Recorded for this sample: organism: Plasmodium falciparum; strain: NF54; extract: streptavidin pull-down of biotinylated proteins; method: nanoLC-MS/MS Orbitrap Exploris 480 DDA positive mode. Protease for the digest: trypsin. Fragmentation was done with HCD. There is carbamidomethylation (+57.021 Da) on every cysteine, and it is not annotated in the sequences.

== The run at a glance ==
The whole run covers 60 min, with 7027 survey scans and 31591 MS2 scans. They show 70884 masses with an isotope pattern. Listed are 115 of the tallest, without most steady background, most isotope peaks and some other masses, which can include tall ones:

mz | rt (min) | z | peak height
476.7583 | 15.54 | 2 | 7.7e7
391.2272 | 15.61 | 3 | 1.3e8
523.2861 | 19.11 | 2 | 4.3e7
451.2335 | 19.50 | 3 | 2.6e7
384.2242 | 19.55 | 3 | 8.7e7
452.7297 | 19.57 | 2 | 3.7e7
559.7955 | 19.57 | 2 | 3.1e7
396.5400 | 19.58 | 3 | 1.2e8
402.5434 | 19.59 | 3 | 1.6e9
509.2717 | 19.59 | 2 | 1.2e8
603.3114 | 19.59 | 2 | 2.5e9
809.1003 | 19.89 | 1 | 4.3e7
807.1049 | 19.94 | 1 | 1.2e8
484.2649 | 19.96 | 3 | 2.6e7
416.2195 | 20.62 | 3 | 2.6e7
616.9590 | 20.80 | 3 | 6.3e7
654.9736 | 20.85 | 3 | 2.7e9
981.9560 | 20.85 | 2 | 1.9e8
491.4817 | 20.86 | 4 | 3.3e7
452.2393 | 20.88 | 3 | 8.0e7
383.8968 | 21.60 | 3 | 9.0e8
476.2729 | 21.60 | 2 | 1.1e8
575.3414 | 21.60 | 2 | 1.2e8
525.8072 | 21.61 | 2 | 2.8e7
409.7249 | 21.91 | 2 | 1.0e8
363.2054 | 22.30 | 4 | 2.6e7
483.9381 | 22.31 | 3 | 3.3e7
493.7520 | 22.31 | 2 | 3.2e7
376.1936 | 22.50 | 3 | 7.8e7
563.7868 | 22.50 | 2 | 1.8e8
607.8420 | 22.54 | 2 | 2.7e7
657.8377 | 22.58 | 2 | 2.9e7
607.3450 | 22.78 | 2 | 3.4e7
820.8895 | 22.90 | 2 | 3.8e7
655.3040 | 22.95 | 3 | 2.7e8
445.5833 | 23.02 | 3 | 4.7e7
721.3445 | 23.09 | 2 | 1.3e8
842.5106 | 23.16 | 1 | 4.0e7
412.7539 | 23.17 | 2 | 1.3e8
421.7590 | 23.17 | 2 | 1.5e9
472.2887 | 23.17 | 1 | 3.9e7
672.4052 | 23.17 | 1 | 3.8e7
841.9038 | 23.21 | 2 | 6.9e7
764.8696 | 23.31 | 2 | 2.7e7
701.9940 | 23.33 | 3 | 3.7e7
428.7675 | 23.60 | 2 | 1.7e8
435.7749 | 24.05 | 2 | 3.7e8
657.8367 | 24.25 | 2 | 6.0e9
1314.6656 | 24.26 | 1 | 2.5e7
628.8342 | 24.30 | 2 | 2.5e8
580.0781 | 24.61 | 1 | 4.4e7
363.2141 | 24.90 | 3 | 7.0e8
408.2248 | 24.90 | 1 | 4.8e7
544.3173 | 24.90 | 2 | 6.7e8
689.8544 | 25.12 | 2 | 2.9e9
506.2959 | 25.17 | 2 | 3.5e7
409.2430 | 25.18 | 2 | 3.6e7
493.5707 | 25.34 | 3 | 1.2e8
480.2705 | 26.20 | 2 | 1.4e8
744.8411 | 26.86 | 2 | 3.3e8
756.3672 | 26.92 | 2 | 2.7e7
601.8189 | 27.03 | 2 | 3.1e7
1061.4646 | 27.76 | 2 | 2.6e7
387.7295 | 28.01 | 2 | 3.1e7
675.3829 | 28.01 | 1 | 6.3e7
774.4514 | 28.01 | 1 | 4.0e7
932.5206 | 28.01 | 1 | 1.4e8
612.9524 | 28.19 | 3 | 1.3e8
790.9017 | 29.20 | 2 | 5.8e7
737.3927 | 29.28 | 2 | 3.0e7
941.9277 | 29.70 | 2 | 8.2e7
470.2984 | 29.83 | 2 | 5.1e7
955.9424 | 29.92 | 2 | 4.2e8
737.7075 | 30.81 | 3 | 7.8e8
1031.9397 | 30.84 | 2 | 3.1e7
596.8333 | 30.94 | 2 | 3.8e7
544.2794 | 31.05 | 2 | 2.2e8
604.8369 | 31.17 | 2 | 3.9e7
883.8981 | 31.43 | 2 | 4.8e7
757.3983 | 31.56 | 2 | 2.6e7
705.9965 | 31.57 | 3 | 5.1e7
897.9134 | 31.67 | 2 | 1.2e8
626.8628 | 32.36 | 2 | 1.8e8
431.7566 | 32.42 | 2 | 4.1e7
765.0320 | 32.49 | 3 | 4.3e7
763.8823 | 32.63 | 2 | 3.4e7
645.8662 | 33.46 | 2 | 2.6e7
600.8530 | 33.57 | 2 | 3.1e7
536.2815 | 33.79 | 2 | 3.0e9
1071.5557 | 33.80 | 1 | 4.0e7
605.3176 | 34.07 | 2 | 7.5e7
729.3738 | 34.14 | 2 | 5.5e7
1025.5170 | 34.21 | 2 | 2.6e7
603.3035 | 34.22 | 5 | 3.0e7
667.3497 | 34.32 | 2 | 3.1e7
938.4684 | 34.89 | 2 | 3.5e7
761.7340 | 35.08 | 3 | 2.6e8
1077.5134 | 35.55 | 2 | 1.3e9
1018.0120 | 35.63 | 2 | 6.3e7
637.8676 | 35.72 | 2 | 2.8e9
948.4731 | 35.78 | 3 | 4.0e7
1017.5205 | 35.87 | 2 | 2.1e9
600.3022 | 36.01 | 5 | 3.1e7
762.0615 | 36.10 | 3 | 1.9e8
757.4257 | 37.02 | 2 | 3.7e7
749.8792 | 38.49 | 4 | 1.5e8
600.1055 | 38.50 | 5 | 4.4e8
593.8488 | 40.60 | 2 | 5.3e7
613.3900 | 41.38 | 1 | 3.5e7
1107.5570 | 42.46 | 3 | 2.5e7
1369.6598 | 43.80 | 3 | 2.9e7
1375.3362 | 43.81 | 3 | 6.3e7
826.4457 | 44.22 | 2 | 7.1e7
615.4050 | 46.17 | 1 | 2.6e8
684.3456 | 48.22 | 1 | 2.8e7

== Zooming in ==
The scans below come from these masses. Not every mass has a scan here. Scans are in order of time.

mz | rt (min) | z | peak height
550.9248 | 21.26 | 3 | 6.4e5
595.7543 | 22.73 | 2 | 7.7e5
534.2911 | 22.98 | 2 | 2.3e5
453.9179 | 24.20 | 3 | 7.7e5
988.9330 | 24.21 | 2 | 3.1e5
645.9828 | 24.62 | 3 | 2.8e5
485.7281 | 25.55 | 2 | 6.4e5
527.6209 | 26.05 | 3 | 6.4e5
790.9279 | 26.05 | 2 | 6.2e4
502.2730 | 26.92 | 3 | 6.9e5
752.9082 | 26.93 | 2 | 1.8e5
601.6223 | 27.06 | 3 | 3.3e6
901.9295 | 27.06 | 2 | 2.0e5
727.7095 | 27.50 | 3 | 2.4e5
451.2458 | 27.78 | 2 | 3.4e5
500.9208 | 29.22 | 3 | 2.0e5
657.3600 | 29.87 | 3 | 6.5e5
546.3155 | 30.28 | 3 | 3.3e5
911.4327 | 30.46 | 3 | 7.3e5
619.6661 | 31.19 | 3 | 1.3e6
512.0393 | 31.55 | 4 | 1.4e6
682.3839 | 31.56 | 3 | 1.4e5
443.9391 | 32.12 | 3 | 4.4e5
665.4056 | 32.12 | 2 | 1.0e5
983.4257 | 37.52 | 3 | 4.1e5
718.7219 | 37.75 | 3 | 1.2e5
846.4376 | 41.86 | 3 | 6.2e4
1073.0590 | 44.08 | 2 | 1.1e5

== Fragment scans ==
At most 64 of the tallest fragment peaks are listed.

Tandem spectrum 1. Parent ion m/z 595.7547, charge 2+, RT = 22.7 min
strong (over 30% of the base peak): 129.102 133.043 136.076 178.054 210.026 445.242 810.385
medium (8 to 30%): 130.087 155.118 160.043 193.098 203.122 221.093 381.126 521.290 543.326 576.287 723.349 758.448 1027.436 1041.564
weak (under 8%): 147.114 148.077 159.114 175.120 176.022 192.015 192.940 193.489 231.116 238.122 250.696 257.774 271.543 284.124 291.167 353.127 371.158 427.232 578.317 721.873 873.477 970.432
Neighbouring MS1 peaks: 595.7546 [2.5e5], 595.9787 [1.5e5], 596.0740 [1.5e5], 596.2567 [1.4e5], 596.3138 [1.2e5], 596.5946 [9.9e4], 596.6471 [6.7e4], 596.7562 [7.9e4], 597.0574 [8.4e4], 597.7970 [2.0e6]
Fragment ions: 147.114 [y1] | 291.167 [y3] | 445.242 [y5] | 576.287 [y6] | 723.349 [y7] | 810.385 [y8] | 1027.436 [y10] | 221.093 [b2] | 381.126 [b3] | 129.102 [y1-H2O] | 130.087 [y1-NH3] | 427.232 [y5-H2O] | 193.098 [a2] | 353.127 [a3] | 133.043 [immonium C(cam)] | 136.076 [immonium Y]
Match: YGCSFMPGGSK
Estimated confidence: confident, 99%

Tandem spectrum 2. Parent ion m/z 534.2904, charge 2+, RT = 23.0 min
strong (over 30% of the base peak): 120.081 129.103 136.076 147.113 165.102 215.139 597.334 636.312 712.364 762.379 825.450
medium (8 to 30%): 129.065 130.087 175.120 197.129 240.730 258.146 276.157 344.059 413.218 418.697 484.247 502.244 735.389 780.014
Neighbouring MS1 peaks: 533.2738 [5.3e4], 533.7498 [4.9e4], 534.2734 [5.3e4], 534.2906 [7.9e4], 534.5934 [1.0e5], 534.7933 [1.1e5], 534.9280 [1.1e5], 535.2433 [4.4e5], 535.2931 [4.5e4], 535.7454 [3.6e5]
Fragment ions: 147.113 [y1] | 276.157 [y2] | 413.218 [y3] | 484.247 [y4] | 597.334 [y5] | 712.364 [y6] | 825.450 [y7] | 129.103 [y1-H2O] | 130.087 [y1-NH3] | 258.146 [y2-H2O] | 215.139 [a2]
Match: EIIDLAHEK
Estimated confidence: confident, 99%

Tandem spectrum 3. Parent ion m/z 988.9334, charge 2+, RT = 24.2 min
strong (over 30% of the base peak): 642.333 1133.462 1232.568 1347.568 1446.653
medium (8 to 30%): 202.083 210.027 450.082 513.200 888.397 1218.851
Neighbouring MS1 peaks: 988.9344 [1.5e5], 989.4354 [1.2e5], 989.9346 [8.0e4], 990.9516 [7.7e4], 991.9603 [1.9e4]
Fragment ions: 642.333 [y6] | 888.397 [y8] | 1133.462 [y10] | 1232.568 [y11] | 1347.568 [y12] | 1446.653 [y13] | 202.083 [b2] | 513.200 [b5-H2O]
Match: SNNNTVDVNMMDNNPAAR
Estimated confidence: probable, 90%

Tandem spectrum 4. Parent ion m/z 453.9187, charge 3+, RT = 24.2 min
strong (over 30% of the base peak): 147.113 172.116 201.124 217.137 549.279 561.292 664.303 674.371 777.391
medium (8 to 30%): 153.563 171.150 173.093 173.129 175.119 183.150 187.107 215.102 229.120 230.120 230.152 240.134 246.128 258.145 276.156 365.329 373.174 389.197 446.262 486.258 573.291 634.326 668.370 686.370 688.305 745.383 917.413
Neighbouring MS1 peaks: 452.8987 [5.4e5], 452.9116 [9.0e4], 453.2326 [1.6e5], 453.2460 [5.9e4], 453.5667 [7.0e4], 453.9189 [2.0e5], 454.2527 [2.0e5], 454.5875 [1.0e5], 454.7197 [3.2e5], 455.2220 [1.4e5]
Fragment ions: 147.113 [y1] | 276.156 [y2] | 446.262 [y4] | 561.292 [y5] | 674.371 [y6] | 201.124 [b2] | 573.291 [b5] | 686.370 [b6] | 486.258 [b9++] | 258.145 [y2-H2O] | 668.370 [b6-H2O] | 173.129 [a2] | 373.174 [internal KED]
Match: VTKEDIIDGIEK
Estimated confidence: confident, 99%

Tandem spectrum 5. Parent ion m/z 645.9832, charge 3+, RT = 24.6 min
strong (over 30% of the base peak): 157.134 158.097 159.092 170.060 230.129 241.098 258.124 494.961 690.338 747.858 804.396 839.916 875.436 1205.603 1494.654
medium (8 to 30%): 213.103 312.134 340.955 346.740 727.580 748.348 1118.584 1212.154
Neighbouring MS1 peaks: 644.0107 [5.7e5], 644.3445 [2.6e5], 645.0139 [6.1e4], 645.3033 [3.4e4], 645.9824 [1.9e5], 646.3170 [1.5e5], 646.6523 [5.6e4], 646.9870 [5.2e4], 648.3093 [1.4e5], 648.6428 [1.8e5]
Fragment ions: 1118.584 [y9] | 1205.603 [y10] | 690.338 [y12++] | 747.858 [y13++] | 804.396 [y14++] | 839.916 [y15++] | 875.436 [y16++] | 258.124 [b2] | 230.129 [a2] | 159.092 [immonium W]
Match: WAAIDSSSSEEEERVIK
Estimated confidence: probable, 90%

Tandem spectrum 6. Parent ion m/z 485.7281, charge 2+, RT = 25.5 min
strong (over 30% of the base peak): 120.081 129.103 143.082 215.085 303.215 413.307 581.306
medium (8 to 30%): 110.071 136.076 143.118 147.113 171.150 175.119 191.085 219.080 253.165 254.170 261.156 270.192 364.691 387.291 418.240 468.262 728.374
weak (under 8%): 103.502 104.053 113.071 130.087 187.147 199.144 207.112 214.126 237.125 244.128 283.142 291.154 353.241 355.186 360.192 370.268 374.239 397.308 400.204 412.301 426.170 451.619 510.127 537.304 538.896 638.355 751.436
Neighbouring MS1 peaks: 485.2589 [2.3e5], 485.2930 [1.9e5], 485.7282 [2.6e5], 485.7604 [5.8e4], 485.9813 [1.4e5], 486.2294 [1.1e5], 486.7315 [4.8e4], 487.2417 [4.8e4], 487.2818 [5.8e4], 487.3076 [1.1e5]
Fragment ions: none made
Match: no reliable match

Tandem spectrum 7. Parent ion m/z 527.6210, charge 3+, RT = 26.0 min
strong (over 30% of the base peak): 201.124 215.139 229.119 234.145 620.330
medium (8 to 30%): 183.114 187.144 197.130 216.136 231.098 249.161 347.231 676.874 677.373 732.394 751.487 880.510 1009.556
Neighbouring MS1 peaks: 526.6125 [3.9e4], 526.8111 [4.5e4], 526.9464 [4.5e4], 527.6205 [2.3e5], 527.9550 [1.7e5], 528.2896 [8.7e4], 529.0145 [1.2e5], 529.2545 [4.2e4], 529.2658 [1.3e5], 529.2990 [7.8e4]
Fragment ions: 234.145 [y2] | 347.231 [y3] | 880.510 [y7] | 1009.556 [y8] | 620.330 [y10++] | 676.874 [y11++] | 229.119 [b2] | 216.136 [y2-H2O] | 732.394 [y12-H2O++] | 201.124 [a2] | 187.144 [internal LT-CO] | 197.130 [internal LT-H2O] | 215.139 [internal LT] | 231.098 [internal TE] | 677.373 [y11++ M+1]
Match: VELTEEEKLYISK
Estimated confidence: confident, 99%

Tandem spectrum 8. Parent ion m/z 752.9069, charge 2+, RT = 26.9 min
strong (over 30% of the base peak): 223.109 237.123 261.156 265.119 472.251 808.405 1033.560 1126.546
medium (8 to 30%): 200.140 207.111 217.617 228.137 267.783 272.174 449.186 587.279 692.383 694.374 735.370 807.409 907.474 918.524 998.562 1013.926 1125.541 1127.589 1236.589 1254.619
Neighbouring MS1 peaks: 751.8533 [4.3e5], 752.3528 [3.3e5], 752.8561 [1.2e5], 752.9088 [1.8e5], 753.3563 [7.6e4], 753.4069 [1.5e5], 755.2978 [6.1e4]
Fragment ions: 261.156 [y2] | 472.251 [y4] | 587.279 [y5] | 998.562 [y9] | 265.119 [b2] | 918.524 [b8] | 1033.560 [b9] | 237.123 [a2]
Match: TYLEGLKIDPNNK
Estimated confidence: confident, 99%

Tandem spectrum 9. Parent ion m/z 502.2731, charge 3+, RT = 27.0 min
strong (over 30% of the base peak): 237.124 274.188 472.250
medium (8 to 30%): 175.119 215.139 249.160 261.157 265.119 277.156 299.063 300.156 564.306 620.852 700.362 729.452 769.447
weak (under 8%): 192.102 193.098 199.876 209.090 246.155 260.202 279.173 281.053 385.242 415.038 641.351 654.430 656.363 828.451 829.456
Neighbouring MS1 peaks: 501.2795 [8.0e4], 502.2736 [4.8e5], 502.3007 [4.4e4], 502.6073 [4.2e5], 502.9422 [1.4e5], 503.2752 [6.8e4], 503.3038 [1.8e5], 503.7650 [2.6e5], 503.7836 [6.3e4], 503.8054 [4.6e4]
Same neutral mass as scan 8, in a different charge state and at about the same time. Shared peaks include that scan's b2, y2 and y4.
Fragment ions: 261.157 [y2] | 472.250 [y4] | 700.362 [y6] | 828.451 [y7] | 564.306 [y10++] | 620.852 [y11++] | 265.119 [b2] | 237.124 [a2] | 249.160 [internal YL-CO] | 277.156 [internal YL] | 300.156 [internal LEG]
Match: TYLEGLKIDPNNK
Estimated confidence: confident, 99%

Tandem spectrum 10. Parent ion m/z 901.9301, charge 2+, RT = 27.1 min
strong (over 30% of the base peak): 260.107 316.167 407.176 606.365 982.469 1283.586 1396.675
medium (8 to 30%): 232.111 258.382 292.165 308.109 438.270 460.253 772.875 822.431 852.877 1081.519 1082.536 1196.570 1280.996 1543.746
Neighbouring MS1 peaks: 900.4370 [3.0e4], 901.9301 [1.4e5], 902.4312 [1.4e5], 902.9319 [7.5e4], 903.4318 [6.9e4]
Fragment ions: 438.270 [y3] | 606.365 [y5] | 822.431 [y7] | 982.469 [y8] | 1081.519 [y9] | 1196.570 [y10] | 1283.586 [y11] | 1396.675 [y12] | 1543.746 [y13] | 260.107 [b2] | 407.176 [b3] | 232.111 [a2] | 292.165 [internal YK] | 308.109 [internal CF] | 460.253 [internal PAYK]
Match: VCFLSDVCSEPAYKK
Estimated confidence: confident, 99%

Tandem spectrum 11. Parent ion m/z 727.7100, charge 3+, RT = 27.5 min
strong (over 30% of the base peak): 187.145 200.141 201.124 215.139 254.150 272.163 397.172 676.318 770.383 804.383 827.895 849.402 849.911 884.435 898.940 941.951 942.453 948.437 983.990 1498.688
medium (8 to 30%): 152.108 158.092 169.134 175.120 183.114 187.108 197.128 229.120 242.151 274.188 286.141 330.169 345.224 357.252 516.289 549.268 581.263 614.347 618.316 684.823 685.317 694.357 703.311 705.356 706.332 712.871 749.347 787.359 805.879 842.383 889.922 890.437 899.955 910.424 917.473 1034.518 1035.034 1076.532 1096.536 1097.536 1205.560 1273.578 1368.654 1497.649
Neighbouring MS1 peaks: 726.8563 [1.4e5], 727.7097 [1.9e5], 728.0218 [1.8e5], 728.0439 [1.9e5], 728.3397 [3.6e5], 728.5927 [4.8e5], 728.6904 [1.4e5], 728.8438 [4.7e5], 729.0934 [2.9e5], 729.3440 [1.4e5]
Fragment ions: 175.120 [y1] | 274.188 [y2] | 345.224 [y3] | 618.316 [y6] | 705.356 [y7] | 948.437 [y9] | 1076.532 [y10] | 1205.560 [y11] | 1368.654 [y12] | 684.823 [y12++] | 749.347 [y13++] | 805.879 [y14++] | 849.402 [y15++] | 898.940 [y16++] | 983.990 [y18++] | 1034.518 [y19++] | 215.139 [b2] | 272.163 [b3] | 158.092 [y1-NH3] | 676.318 [y12-NH3++] | 889.922 [y16-H2O++] | 890.437 [y16-NH3++] | 197.128 [b2-H2O] | 254.150 [b3-H2O] | 910.424 [b17-NH3++] | 187.145 [a2] | 183.114 [internal SI-H2O] | 187.108 [internal VS] | 201.124 [internal SI] | 286.141 [internal DAV] | 849.911 [y15++ M+1]
Match: LTGIVSIEYEKNESASDAVR
Estimated confidence: confident, 99%

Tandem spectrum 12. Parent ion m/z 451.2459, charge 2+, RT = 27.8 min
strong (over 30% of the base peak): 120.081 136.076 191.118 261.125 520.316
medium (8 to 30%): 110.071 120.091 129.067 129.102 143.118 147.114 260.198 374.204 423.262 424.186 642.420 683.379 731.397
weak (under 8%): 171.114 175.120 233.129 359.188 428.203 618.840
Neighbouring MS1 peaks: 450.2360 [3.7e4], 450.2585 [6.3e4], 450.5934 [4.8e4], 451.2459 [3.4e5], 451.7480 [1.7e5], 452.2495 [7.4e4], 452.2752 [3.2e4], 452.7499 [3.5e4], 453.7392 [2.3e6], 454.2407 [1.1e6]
Fragment ions: 147.114 [y1] | 260.198 [y2] | 423.262 [y3] | 520.316 [y4] | 683.379 [y5] | 129.102 [y1-H2O] | 191.118 [a2] | 233.129 [internal YP-CO] | 261.125 [internal YP] | 424.186 [internal YPY] | 120.081 [immonium F] | 136.076 [immonium Y]
Match: AFYPYIK
Estimated confidence: probable, 95%

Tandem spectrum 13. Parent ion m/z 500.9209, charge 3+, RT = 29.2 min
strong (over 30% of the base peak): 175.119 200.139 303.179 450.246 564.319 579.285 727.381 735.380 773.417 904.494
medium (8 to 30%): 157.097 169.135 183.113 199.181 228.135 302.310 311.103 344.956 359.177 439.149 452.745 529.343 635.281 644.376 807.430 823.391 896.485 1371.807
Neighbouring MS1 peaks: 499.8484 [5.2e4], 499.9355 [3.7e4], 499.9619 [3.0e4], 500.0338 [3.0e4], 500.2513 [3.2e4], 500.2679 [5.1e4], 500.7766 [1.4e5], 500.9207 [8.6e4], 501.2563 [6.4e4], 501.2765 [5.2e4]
Fragment ions: 175.119 [y1] | 303.179 [y3] | 450.246 [y4] | 579.285 [y5] | 735.380 [y7] | 439.149 [b4] | 823.391 [b8] | 635.281 [b6-H2O]
Match: ADHDLTIGVEFGAR
Estimated confidence: confident, 99%

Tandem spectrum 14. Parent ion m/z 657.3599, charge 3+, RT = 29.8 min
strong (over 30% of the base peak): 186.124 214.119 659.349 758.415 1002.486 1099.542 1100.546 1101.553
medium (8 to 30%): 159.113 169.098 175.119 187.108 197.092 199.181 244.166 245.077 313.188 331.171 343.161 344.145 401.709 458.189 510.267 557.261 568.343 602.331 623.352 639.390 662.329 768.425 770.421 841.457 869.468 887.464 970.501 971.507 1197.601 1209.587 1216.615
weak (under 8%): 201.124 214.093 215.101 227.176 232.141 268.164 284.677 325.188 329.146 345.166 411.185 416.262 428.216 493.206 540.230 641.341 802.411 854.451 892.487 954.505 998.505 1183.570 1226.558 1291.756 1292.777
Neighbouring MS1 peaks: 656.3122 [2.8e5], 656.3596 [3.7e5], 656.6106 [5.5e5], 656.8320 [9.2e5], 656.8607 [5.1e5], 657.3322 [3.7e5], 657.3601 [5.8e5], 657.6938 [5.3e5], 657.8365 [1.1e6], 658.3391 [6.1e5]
Fragment ions: 244.166 [y2] | 568.343 [y5] | 284.677 [y5++] | 639.390 [y6] | 768.425 [y7] | 869.468 [y8] | 1291.756 [y12] | 892.487 [y16++] | 187.108 [b2] | 770.421 [y14-H2O++] | 169.098 [b2-H2O] | 970.501 [b9-H2O] | 159.113 [a2] | 971.507 [b9-H2O M+1]
Match: VSPEEHPVLLTEAPLNPK
Estimated confidence: probable, 90%
Looks chimeric with: VNVDEVGGEALGR, 2+, precursor 657.84. Ions: 175.119 [y1] | 214.119 [b2] | 232.141 [y2] | 313.188 [b3] | 416.262 [y4] | 428.216 [b4] | 659.349 [y7] | 758.415 [y8] | 887.464 [y9] | 1002.486 [y10] | 1101.553 [y11]

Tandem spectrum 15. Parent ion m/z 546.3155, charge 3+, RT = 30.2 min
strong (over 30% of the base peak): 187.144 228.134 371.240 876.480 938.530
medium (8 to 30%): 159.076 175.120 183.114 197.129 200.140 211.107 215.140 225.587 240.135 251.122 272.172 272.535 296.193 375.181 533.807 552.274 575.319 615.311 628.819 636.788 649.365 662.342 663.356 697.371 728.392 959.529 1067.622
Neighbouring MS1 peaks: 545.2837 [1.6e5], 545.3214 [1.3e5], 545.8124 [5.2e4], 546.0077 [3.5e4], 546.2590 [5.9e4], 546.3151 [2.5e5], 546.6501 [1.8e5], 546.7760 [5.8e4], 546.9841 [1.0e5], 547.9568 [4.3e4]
Fragment ions: 175.120 [y1] | 272.172 [y2] | 371.240 [y3] | 615.311 [y5] | 728.392 [y6] | 938.530 [y8] | 228.134 [b2] | 211.107 [b2-NH3] | 200.140 [a2] | 187.144 [internal LT-CO] | 197.129 [internal VP] | 215.140 [internal LT]
Match: INLTEKPLIEDVPR
Estimated confidence: confident, 99%

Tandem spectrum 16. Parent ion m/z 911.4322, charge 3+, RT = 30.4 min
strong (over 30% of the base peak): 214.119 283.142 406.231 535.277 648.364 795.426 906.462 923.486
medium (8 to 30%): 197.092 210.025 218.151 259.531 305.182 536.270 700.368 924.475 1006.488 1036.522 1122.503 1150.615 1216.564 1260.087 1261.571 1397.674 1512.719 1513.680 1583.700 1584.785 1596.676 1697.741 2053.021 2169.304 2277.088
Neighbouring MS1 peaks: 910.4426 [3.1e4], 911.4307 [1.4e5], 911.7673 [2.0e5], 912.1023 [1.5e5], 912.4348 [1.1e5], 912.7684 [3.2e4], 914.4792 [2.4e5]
Fragment ions: 218.151 [y2] | 305.182 [y3] | 406.231 [y4] | 535.277 [y5] | 648.364 [y6] | 795.426 [y7] | 923.486 [y8] | 1150.615 [y10] | 1397.674 [y12] | 1512.719 [y13] | 1216.564 [y21++] | 1260.087 [y22++] | 214.119 [b2] | 906.462 [y8-NH3] | 197.092 [b2-NH3] | 283.142 [b3-H2O]
Match: NVSYEEGKELADSCNIQFLETSAK
Estimated confidence: confident, 99%

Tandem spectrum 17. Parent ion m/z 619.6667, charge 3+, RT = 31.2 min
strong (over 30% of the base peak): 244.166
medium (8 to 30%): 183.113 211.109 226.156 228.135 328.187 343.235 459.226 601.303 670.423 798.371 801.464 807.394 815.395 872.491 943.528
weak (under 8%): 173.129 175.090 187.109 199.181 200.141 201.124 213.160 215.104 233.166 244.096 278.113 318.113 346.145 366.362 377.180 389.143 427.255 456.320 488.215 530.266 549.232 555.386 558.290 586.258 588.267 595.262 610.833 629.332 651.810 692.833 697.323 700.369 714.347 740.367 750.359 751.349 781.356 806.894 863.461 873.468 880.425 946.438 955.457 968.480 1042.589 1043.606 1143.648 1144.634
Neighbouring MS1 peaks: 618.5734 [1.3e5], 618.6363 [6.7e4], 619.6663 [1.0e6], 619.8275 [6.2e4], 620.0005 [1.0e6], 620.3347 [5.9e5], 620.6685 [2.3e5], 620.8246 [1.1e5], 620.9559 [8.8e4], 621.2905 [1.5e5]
Fragment ions: 244.166 [y2] | 343.235 [y3] | 456.320 [y4] | 555.386 [y5] | 670.423 [y6] | 801.464 [y7] | 872.491 [y8] | 943.528 [y9] | 1042.589 [y10] | 1143.648 [y11] | 228.135 [b2] | 586.258 [b5] | 714.347 [b6] | 815.395 [b7] | 651.810 [b12++] | 226.156 [y2-H2O] | 863.461 [y16-H2O++] | 211.109 [b2-NH3] | 697.323 [b6-NH3] | 798.371 [b7-NH3] | 968.480 [b9-NH3] | 692.833 [b13-NH3++] | 200.141 [a2] | 173.129 [internal TV-CO] | 183.113 [internal TV-H2O] | 187.109 [internal DV-CO] | 201.124 [internal TV] | 213.160 [internal VL] | 215.104 [internal DV] | 244.096 [internal NE] | 318.113 [internal AMD] | 328.187 [internal DVL] | 346.145 [internal MDV] | 427.255 [internal DVLV] | 459.226 [internal MDVL]
Match: LNEDNKTVAAMDVLVPK
Estimated confidence: confident, 99%

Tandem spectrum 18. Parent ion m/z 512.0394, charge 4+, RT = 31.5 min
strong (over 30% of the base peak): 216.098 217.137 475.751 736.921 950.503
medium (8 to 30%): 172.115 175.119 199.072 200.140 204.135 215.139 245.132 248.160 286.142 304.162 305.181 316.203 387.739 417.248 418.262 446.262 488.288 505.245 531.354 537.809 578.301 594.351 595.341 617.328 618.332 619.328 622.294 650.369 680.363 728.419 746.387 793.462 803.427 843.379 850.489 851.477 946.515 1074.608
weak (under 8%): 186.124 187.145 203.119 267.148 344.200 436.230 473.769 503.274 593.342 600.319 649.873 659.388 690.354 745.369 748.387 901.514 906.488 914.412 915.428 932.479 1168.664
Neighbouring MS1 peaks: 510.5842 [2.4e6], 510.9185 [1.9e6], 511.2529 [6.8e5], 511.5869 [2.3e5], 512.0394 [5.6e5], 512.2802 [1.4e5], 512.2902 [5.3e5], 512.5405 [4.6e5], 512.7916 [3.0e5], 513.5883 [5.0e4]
Fragment ions: 204.135 [y2] | 305.181 [y3] | 418.262 [y4] | 531.354 [y5] | 387.739 [y7++] | 946.515 [y9] | 473.769 [y9++] | 1074.608 [y10] | 537.809 [y10++] | 594.351 [y11++] | 736.921 [y14++] | 793.462 [y15++] | 850.489 [y16++] | 245.132 [b2] | 186.124 [y2-H2O] | 649.873 [y12-H2O++] | 650.369 [y12-NH3++] | 728.419 [y14-NH3++] | 217.137 [a2] | 286.142 [internal GVE]
Match: MLTNIGVELKGDDKLLTGK
Estimated confidence: confident, 99%

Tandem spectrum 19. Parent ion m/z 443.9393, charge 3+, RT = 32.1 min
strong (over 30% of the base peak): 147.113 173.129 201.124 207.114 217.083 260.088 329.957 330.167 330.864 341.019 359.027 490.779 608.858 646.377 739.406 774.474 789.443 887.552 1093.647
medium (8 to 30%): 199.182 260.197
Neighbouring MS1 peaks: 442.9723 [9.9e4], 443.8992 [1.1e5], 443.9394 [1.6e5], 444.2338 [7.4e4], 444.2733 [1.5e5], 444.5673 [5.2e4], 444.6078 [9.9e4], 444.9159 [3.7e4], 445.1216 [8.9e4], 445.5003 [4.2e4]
Fragment ions: 147.113 [y1] | 260.197 [y2] | 646.377 [y6] | 774.474 [y7] | 887.552 [y8] | 608.858 [y11++] | 201.124 [b2] | 330.167 [b3] | 173.129 [a2] | 217.083 [internal SE]
Match: ISEIIKDISALK
Estimated confidence: confident, 99%

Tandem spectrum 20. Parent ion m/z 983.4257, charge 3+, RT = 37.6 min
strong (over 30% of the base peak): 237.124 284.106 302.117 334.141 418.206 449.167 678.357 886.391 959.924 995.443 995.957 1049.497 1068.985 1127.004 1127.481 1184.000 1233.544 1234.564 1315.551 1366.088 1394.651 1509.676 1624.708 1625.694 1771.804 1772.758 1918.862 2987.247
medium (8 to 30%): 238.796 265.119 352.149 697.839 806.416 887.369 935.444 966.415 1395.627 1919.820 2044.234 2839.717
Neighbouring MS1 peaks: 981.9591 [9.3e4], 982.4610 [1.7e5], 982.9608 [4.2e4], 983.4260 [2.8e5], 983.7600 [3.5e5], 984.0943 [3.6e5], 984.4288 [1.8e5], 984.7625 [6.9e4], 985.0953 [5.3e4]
Fragment ions: 418.206 [y3] | 678.357 [y5] | 806.416 [y6] | 1049.497 [y8] | 1394.651 [y11] | 697.839 [y11++] | 1509.676 [y12] | 1624.708 [y13] | 886.391 [y14++] | 1918.862 [y15] | 959.924 [y15++] | 995.443 [y16++] | 1068.985 [y17++] | 1184.000 [y19++] | 1233.544 [y20++] | 302.117 [b3-H2O] | 237.124 [internal TY-CO] | 265.119 [internal TY] | 334.141 [internal DFA] | 352.149 [internal STY] | 449.167 [internal DDFA]
Match: MSTYVDDFAFFDDCGKNEQFLNER
Estimated confidence: confident, 99%

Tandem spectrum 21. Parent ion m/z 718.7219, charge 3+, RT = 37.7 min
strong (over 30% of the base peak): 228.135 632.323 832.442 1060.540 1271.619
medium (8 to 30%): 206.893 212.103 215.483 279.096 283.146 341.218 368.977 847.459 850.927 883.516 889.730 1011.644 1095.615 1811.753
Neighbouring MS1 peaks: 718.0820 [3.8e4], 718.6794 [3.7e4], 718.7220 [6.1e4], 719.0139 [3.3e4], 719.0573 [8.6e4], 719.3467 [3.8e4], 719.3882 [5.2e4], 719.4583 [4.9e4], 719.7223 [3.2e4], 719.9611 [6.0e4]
Fragment ions: 632.323 [y5] | 832.442 [y7] | 1060.540 [y9] | 1271.619 [y11] | 850.927 [y15++] | 228.135 [b2] | 341.218 [b3] | 883.516 [b8] | 212.103 [internal PN]
Match: LNLLSDKVPNPMSLPLCSR
Estimated confidence: probable, 90%

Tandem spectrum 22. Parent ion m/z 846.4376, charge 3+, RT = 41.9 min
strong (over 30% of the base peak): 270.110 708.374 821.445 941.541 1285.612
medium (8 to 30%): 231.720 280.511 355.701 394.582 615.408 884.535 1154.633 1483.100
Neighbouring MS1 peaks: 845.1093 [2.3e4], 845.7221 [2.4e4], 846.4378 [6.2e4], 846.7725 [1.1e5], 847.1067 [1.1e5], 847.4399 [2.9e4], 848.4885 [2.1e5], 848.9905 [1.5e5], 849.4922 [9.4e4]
Fragment ions: 708.374 [y5] | 821.445 [y6] | 1285.612 [y10] | 884.535 [b8] | 941.541 [b9] | 270.110 [internal GPD]
Match: VRDLVSTLGPDVSDDFLEQLYR
Estimated confidence: possible, 60%

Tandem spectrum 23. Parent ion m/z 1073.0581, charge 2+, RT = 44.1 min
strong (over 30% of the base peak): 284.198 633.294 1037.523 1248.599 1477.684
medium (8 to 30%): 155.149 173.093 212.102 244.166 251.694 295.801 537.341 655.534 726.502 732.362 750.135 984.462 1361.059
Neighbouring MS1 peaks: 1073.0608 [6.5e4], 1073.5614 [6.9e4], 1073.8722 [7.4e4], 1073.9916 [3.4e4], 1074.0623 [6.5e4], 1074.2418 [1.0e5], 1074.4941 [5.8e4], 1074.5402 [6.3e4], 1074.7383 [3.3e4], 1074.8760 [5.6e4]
Fragment ions: 244.166 [y2] | 1037.523 [y8] | 1477.684 [y12] | 284.198 [b3] | 537.341 [b6-H2O] | 212.102 [internal PN]
Match: GLLLSAINDPNPCLFFEPK
Estimated confidence: probable, 90%

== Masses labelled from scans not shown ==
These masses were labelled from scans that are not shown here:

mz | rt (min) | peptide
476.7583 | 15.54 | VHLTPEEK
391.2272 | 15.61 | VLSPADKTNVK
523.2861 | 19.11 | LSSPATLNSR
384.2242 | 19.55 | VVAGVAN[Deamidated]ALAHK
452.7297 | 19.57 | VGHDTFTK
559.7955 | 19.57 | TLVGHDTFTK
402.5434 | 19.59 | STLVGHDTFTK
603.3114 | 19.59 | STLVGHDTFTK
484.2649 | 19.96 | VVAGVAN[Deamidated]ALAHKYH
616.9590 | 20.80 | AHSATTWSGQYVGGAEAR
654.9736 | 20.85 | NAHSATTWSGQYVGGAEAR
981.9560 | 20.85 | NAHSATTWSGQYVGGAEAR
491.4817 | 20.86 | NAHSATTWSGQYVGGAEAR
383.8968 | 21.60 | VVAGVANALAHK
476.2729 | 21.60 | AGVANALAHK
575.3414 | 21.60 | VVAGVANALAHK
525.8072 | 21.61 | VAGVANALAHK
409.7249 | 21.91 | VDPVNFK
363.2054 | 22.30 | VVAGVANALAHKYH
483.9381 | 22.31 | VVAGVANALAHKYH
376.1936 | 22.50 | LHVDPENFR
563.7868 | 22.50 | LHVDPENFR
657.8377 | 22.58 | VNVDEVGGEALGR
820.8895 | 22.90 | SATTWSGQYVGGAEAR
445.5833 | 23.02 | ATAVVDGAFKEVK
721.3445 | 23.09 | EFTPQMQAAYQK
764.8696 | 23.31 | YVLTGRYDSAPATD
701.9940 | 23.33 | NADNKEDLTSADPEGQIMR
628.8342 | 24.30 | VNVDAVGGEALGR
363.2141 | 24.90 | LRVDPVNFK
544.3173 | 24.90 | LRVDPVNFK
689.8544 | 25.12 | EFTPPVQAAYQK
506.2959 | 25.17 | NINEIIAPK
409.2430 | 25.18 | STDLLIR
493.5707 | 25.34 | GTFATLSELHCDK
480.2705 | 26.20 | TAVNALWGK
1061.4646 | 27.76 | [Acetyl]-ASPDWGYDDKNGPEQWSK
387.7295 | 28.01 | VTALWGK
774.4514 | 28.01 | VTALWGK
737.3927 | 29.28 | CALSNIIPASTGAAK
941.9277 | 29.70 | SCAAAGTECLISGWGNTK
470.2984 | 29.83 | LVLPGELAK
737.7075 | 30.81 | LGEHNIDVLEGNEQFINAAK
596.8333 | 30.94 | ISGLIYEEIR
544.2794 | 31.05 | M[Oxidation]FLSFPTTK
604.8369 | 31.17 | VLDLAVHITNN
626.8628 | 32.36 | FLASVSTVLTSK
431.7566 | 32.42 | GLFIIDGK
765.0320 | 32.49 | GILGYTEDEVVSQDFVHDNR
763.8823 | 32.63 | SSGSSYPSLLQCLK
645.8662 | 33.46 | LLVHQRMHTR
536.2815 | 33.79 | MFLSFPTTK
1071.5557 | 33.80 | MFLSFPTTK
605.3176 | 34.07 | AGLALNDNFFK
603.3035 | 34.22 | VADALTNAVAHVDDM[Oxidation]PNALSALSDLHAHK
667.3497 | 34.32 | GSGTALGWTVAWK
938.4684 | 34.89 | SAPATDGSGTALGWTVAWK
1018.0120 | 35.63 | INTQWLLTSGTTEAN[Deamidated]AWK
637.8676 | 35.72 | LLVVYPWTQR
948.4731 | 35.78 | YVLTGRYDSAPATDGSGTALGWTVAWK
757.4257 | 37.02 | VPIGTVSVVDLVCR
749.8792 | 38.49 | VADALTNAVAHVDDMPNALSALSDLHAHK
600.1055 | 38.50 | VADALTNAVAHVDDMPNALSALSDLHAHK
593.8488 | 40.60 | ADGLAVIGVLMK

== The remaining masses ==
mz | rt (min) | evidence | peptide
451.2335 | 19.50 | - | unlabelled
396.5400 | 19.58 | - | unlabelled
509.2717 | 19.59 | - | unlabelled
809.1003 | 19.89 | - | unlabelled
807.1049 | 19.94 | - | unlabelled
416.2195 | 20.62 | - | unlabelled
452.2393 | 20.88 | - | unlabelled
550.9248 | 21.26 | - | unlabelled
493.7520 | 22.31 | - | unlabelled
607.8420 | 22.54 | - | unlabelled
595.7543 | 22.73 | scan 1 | YGCSFMPGGSK
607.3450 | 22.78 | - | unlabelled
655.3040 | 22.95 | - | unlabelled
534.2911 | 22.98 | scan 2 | EIIDLAHEK
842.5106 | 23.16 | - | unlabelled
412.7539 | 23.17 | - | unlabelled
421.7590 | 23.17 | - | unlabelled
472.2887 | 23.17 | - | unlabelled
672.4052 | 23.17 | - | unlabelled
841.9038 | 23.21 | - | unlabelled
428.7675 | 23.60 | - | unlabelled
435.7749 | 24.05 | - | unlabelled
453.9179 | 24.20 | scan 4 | VTKEDIIDGIEK
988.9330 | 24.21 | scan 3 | SNNNTVDVNMMDNNPAAR
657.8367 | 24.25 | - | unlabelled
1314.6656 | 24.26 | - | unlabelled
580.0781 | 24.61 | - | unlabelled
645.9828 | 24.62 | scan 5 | WAAIDSSSSEEEERVIK
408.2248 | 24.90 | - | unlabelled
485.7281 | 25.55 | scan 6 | unlabelled
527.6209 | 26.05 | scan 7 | VELTEEEKLYISK
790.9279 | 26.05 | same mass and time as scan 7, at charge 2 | VELTEEEKLYISK
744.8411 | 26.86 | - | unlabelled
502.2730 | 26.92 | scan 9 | TYLEGLKIDPNNK
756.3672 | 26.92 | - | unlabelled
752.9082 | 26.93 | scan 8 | TYLEGLKIDPNNK
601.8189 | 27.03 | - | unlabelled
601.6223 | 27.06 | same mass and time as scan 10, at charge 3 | VCFLSDVCSEPAYKK
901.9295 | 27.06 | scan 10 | VCFLSDVCSEPAYKK
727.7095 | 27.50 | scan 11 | LTGIVSIEYEKNESASDAVR
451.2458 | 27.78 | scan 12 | AFYPYIK
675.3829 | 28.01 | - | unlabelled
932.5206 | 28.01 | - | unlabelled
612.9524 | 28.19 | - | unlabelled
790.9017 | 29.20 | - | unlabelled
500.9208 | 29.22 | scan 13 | ADHDLTIGVEFGAR
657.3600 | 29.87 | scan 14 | VSPEEHPVLLTEAPLNPK
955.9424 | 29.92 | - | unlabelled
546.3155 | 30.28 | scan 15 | INLTEKPLIEDVPR
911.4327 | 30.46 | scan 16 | NVSYEEGKELADSCNIQFLETSAK
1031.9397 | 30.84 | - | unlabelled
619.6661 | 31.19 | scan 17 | LNEDNKTVAAMDVLVPK
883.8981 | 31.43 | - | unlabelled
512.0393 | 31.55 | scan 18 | MLTNIGVELKGDDKLLTGK
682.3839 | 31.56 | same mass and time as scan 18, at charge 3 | MLTNIGVELKGDDKLLTGK
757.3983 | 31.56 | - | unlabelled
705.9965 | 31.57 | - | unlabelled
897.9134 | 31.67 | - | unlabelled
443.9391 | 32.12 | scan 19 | ISEIIKDISALK
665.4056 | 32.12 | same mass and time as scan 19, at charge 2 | ISEIIKDISALK
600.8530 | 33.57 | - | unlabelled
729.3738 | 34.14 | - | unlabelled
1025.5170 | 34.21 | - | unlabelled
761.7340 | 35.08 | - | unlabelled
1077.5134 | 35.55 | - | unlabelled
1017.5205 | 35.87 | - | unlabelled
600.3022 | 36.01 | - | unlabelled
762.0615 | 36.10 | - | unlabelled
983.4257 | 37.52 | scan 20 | MSTYVDDFAFFDDCGKNEQFLNER
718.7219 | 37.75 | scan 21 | LNLLSDKVPNPMSLPLCSR
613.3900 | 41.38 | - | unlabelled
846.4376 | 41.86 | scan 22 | VRDLVSTLGPDVSDDFLEQLYR (uncertain)
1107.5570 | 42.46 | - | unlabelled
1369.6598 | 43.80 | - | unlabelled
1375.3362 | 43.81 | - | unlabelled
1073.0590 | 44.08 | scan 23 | GLLLSAINDPNPCLFFEPK
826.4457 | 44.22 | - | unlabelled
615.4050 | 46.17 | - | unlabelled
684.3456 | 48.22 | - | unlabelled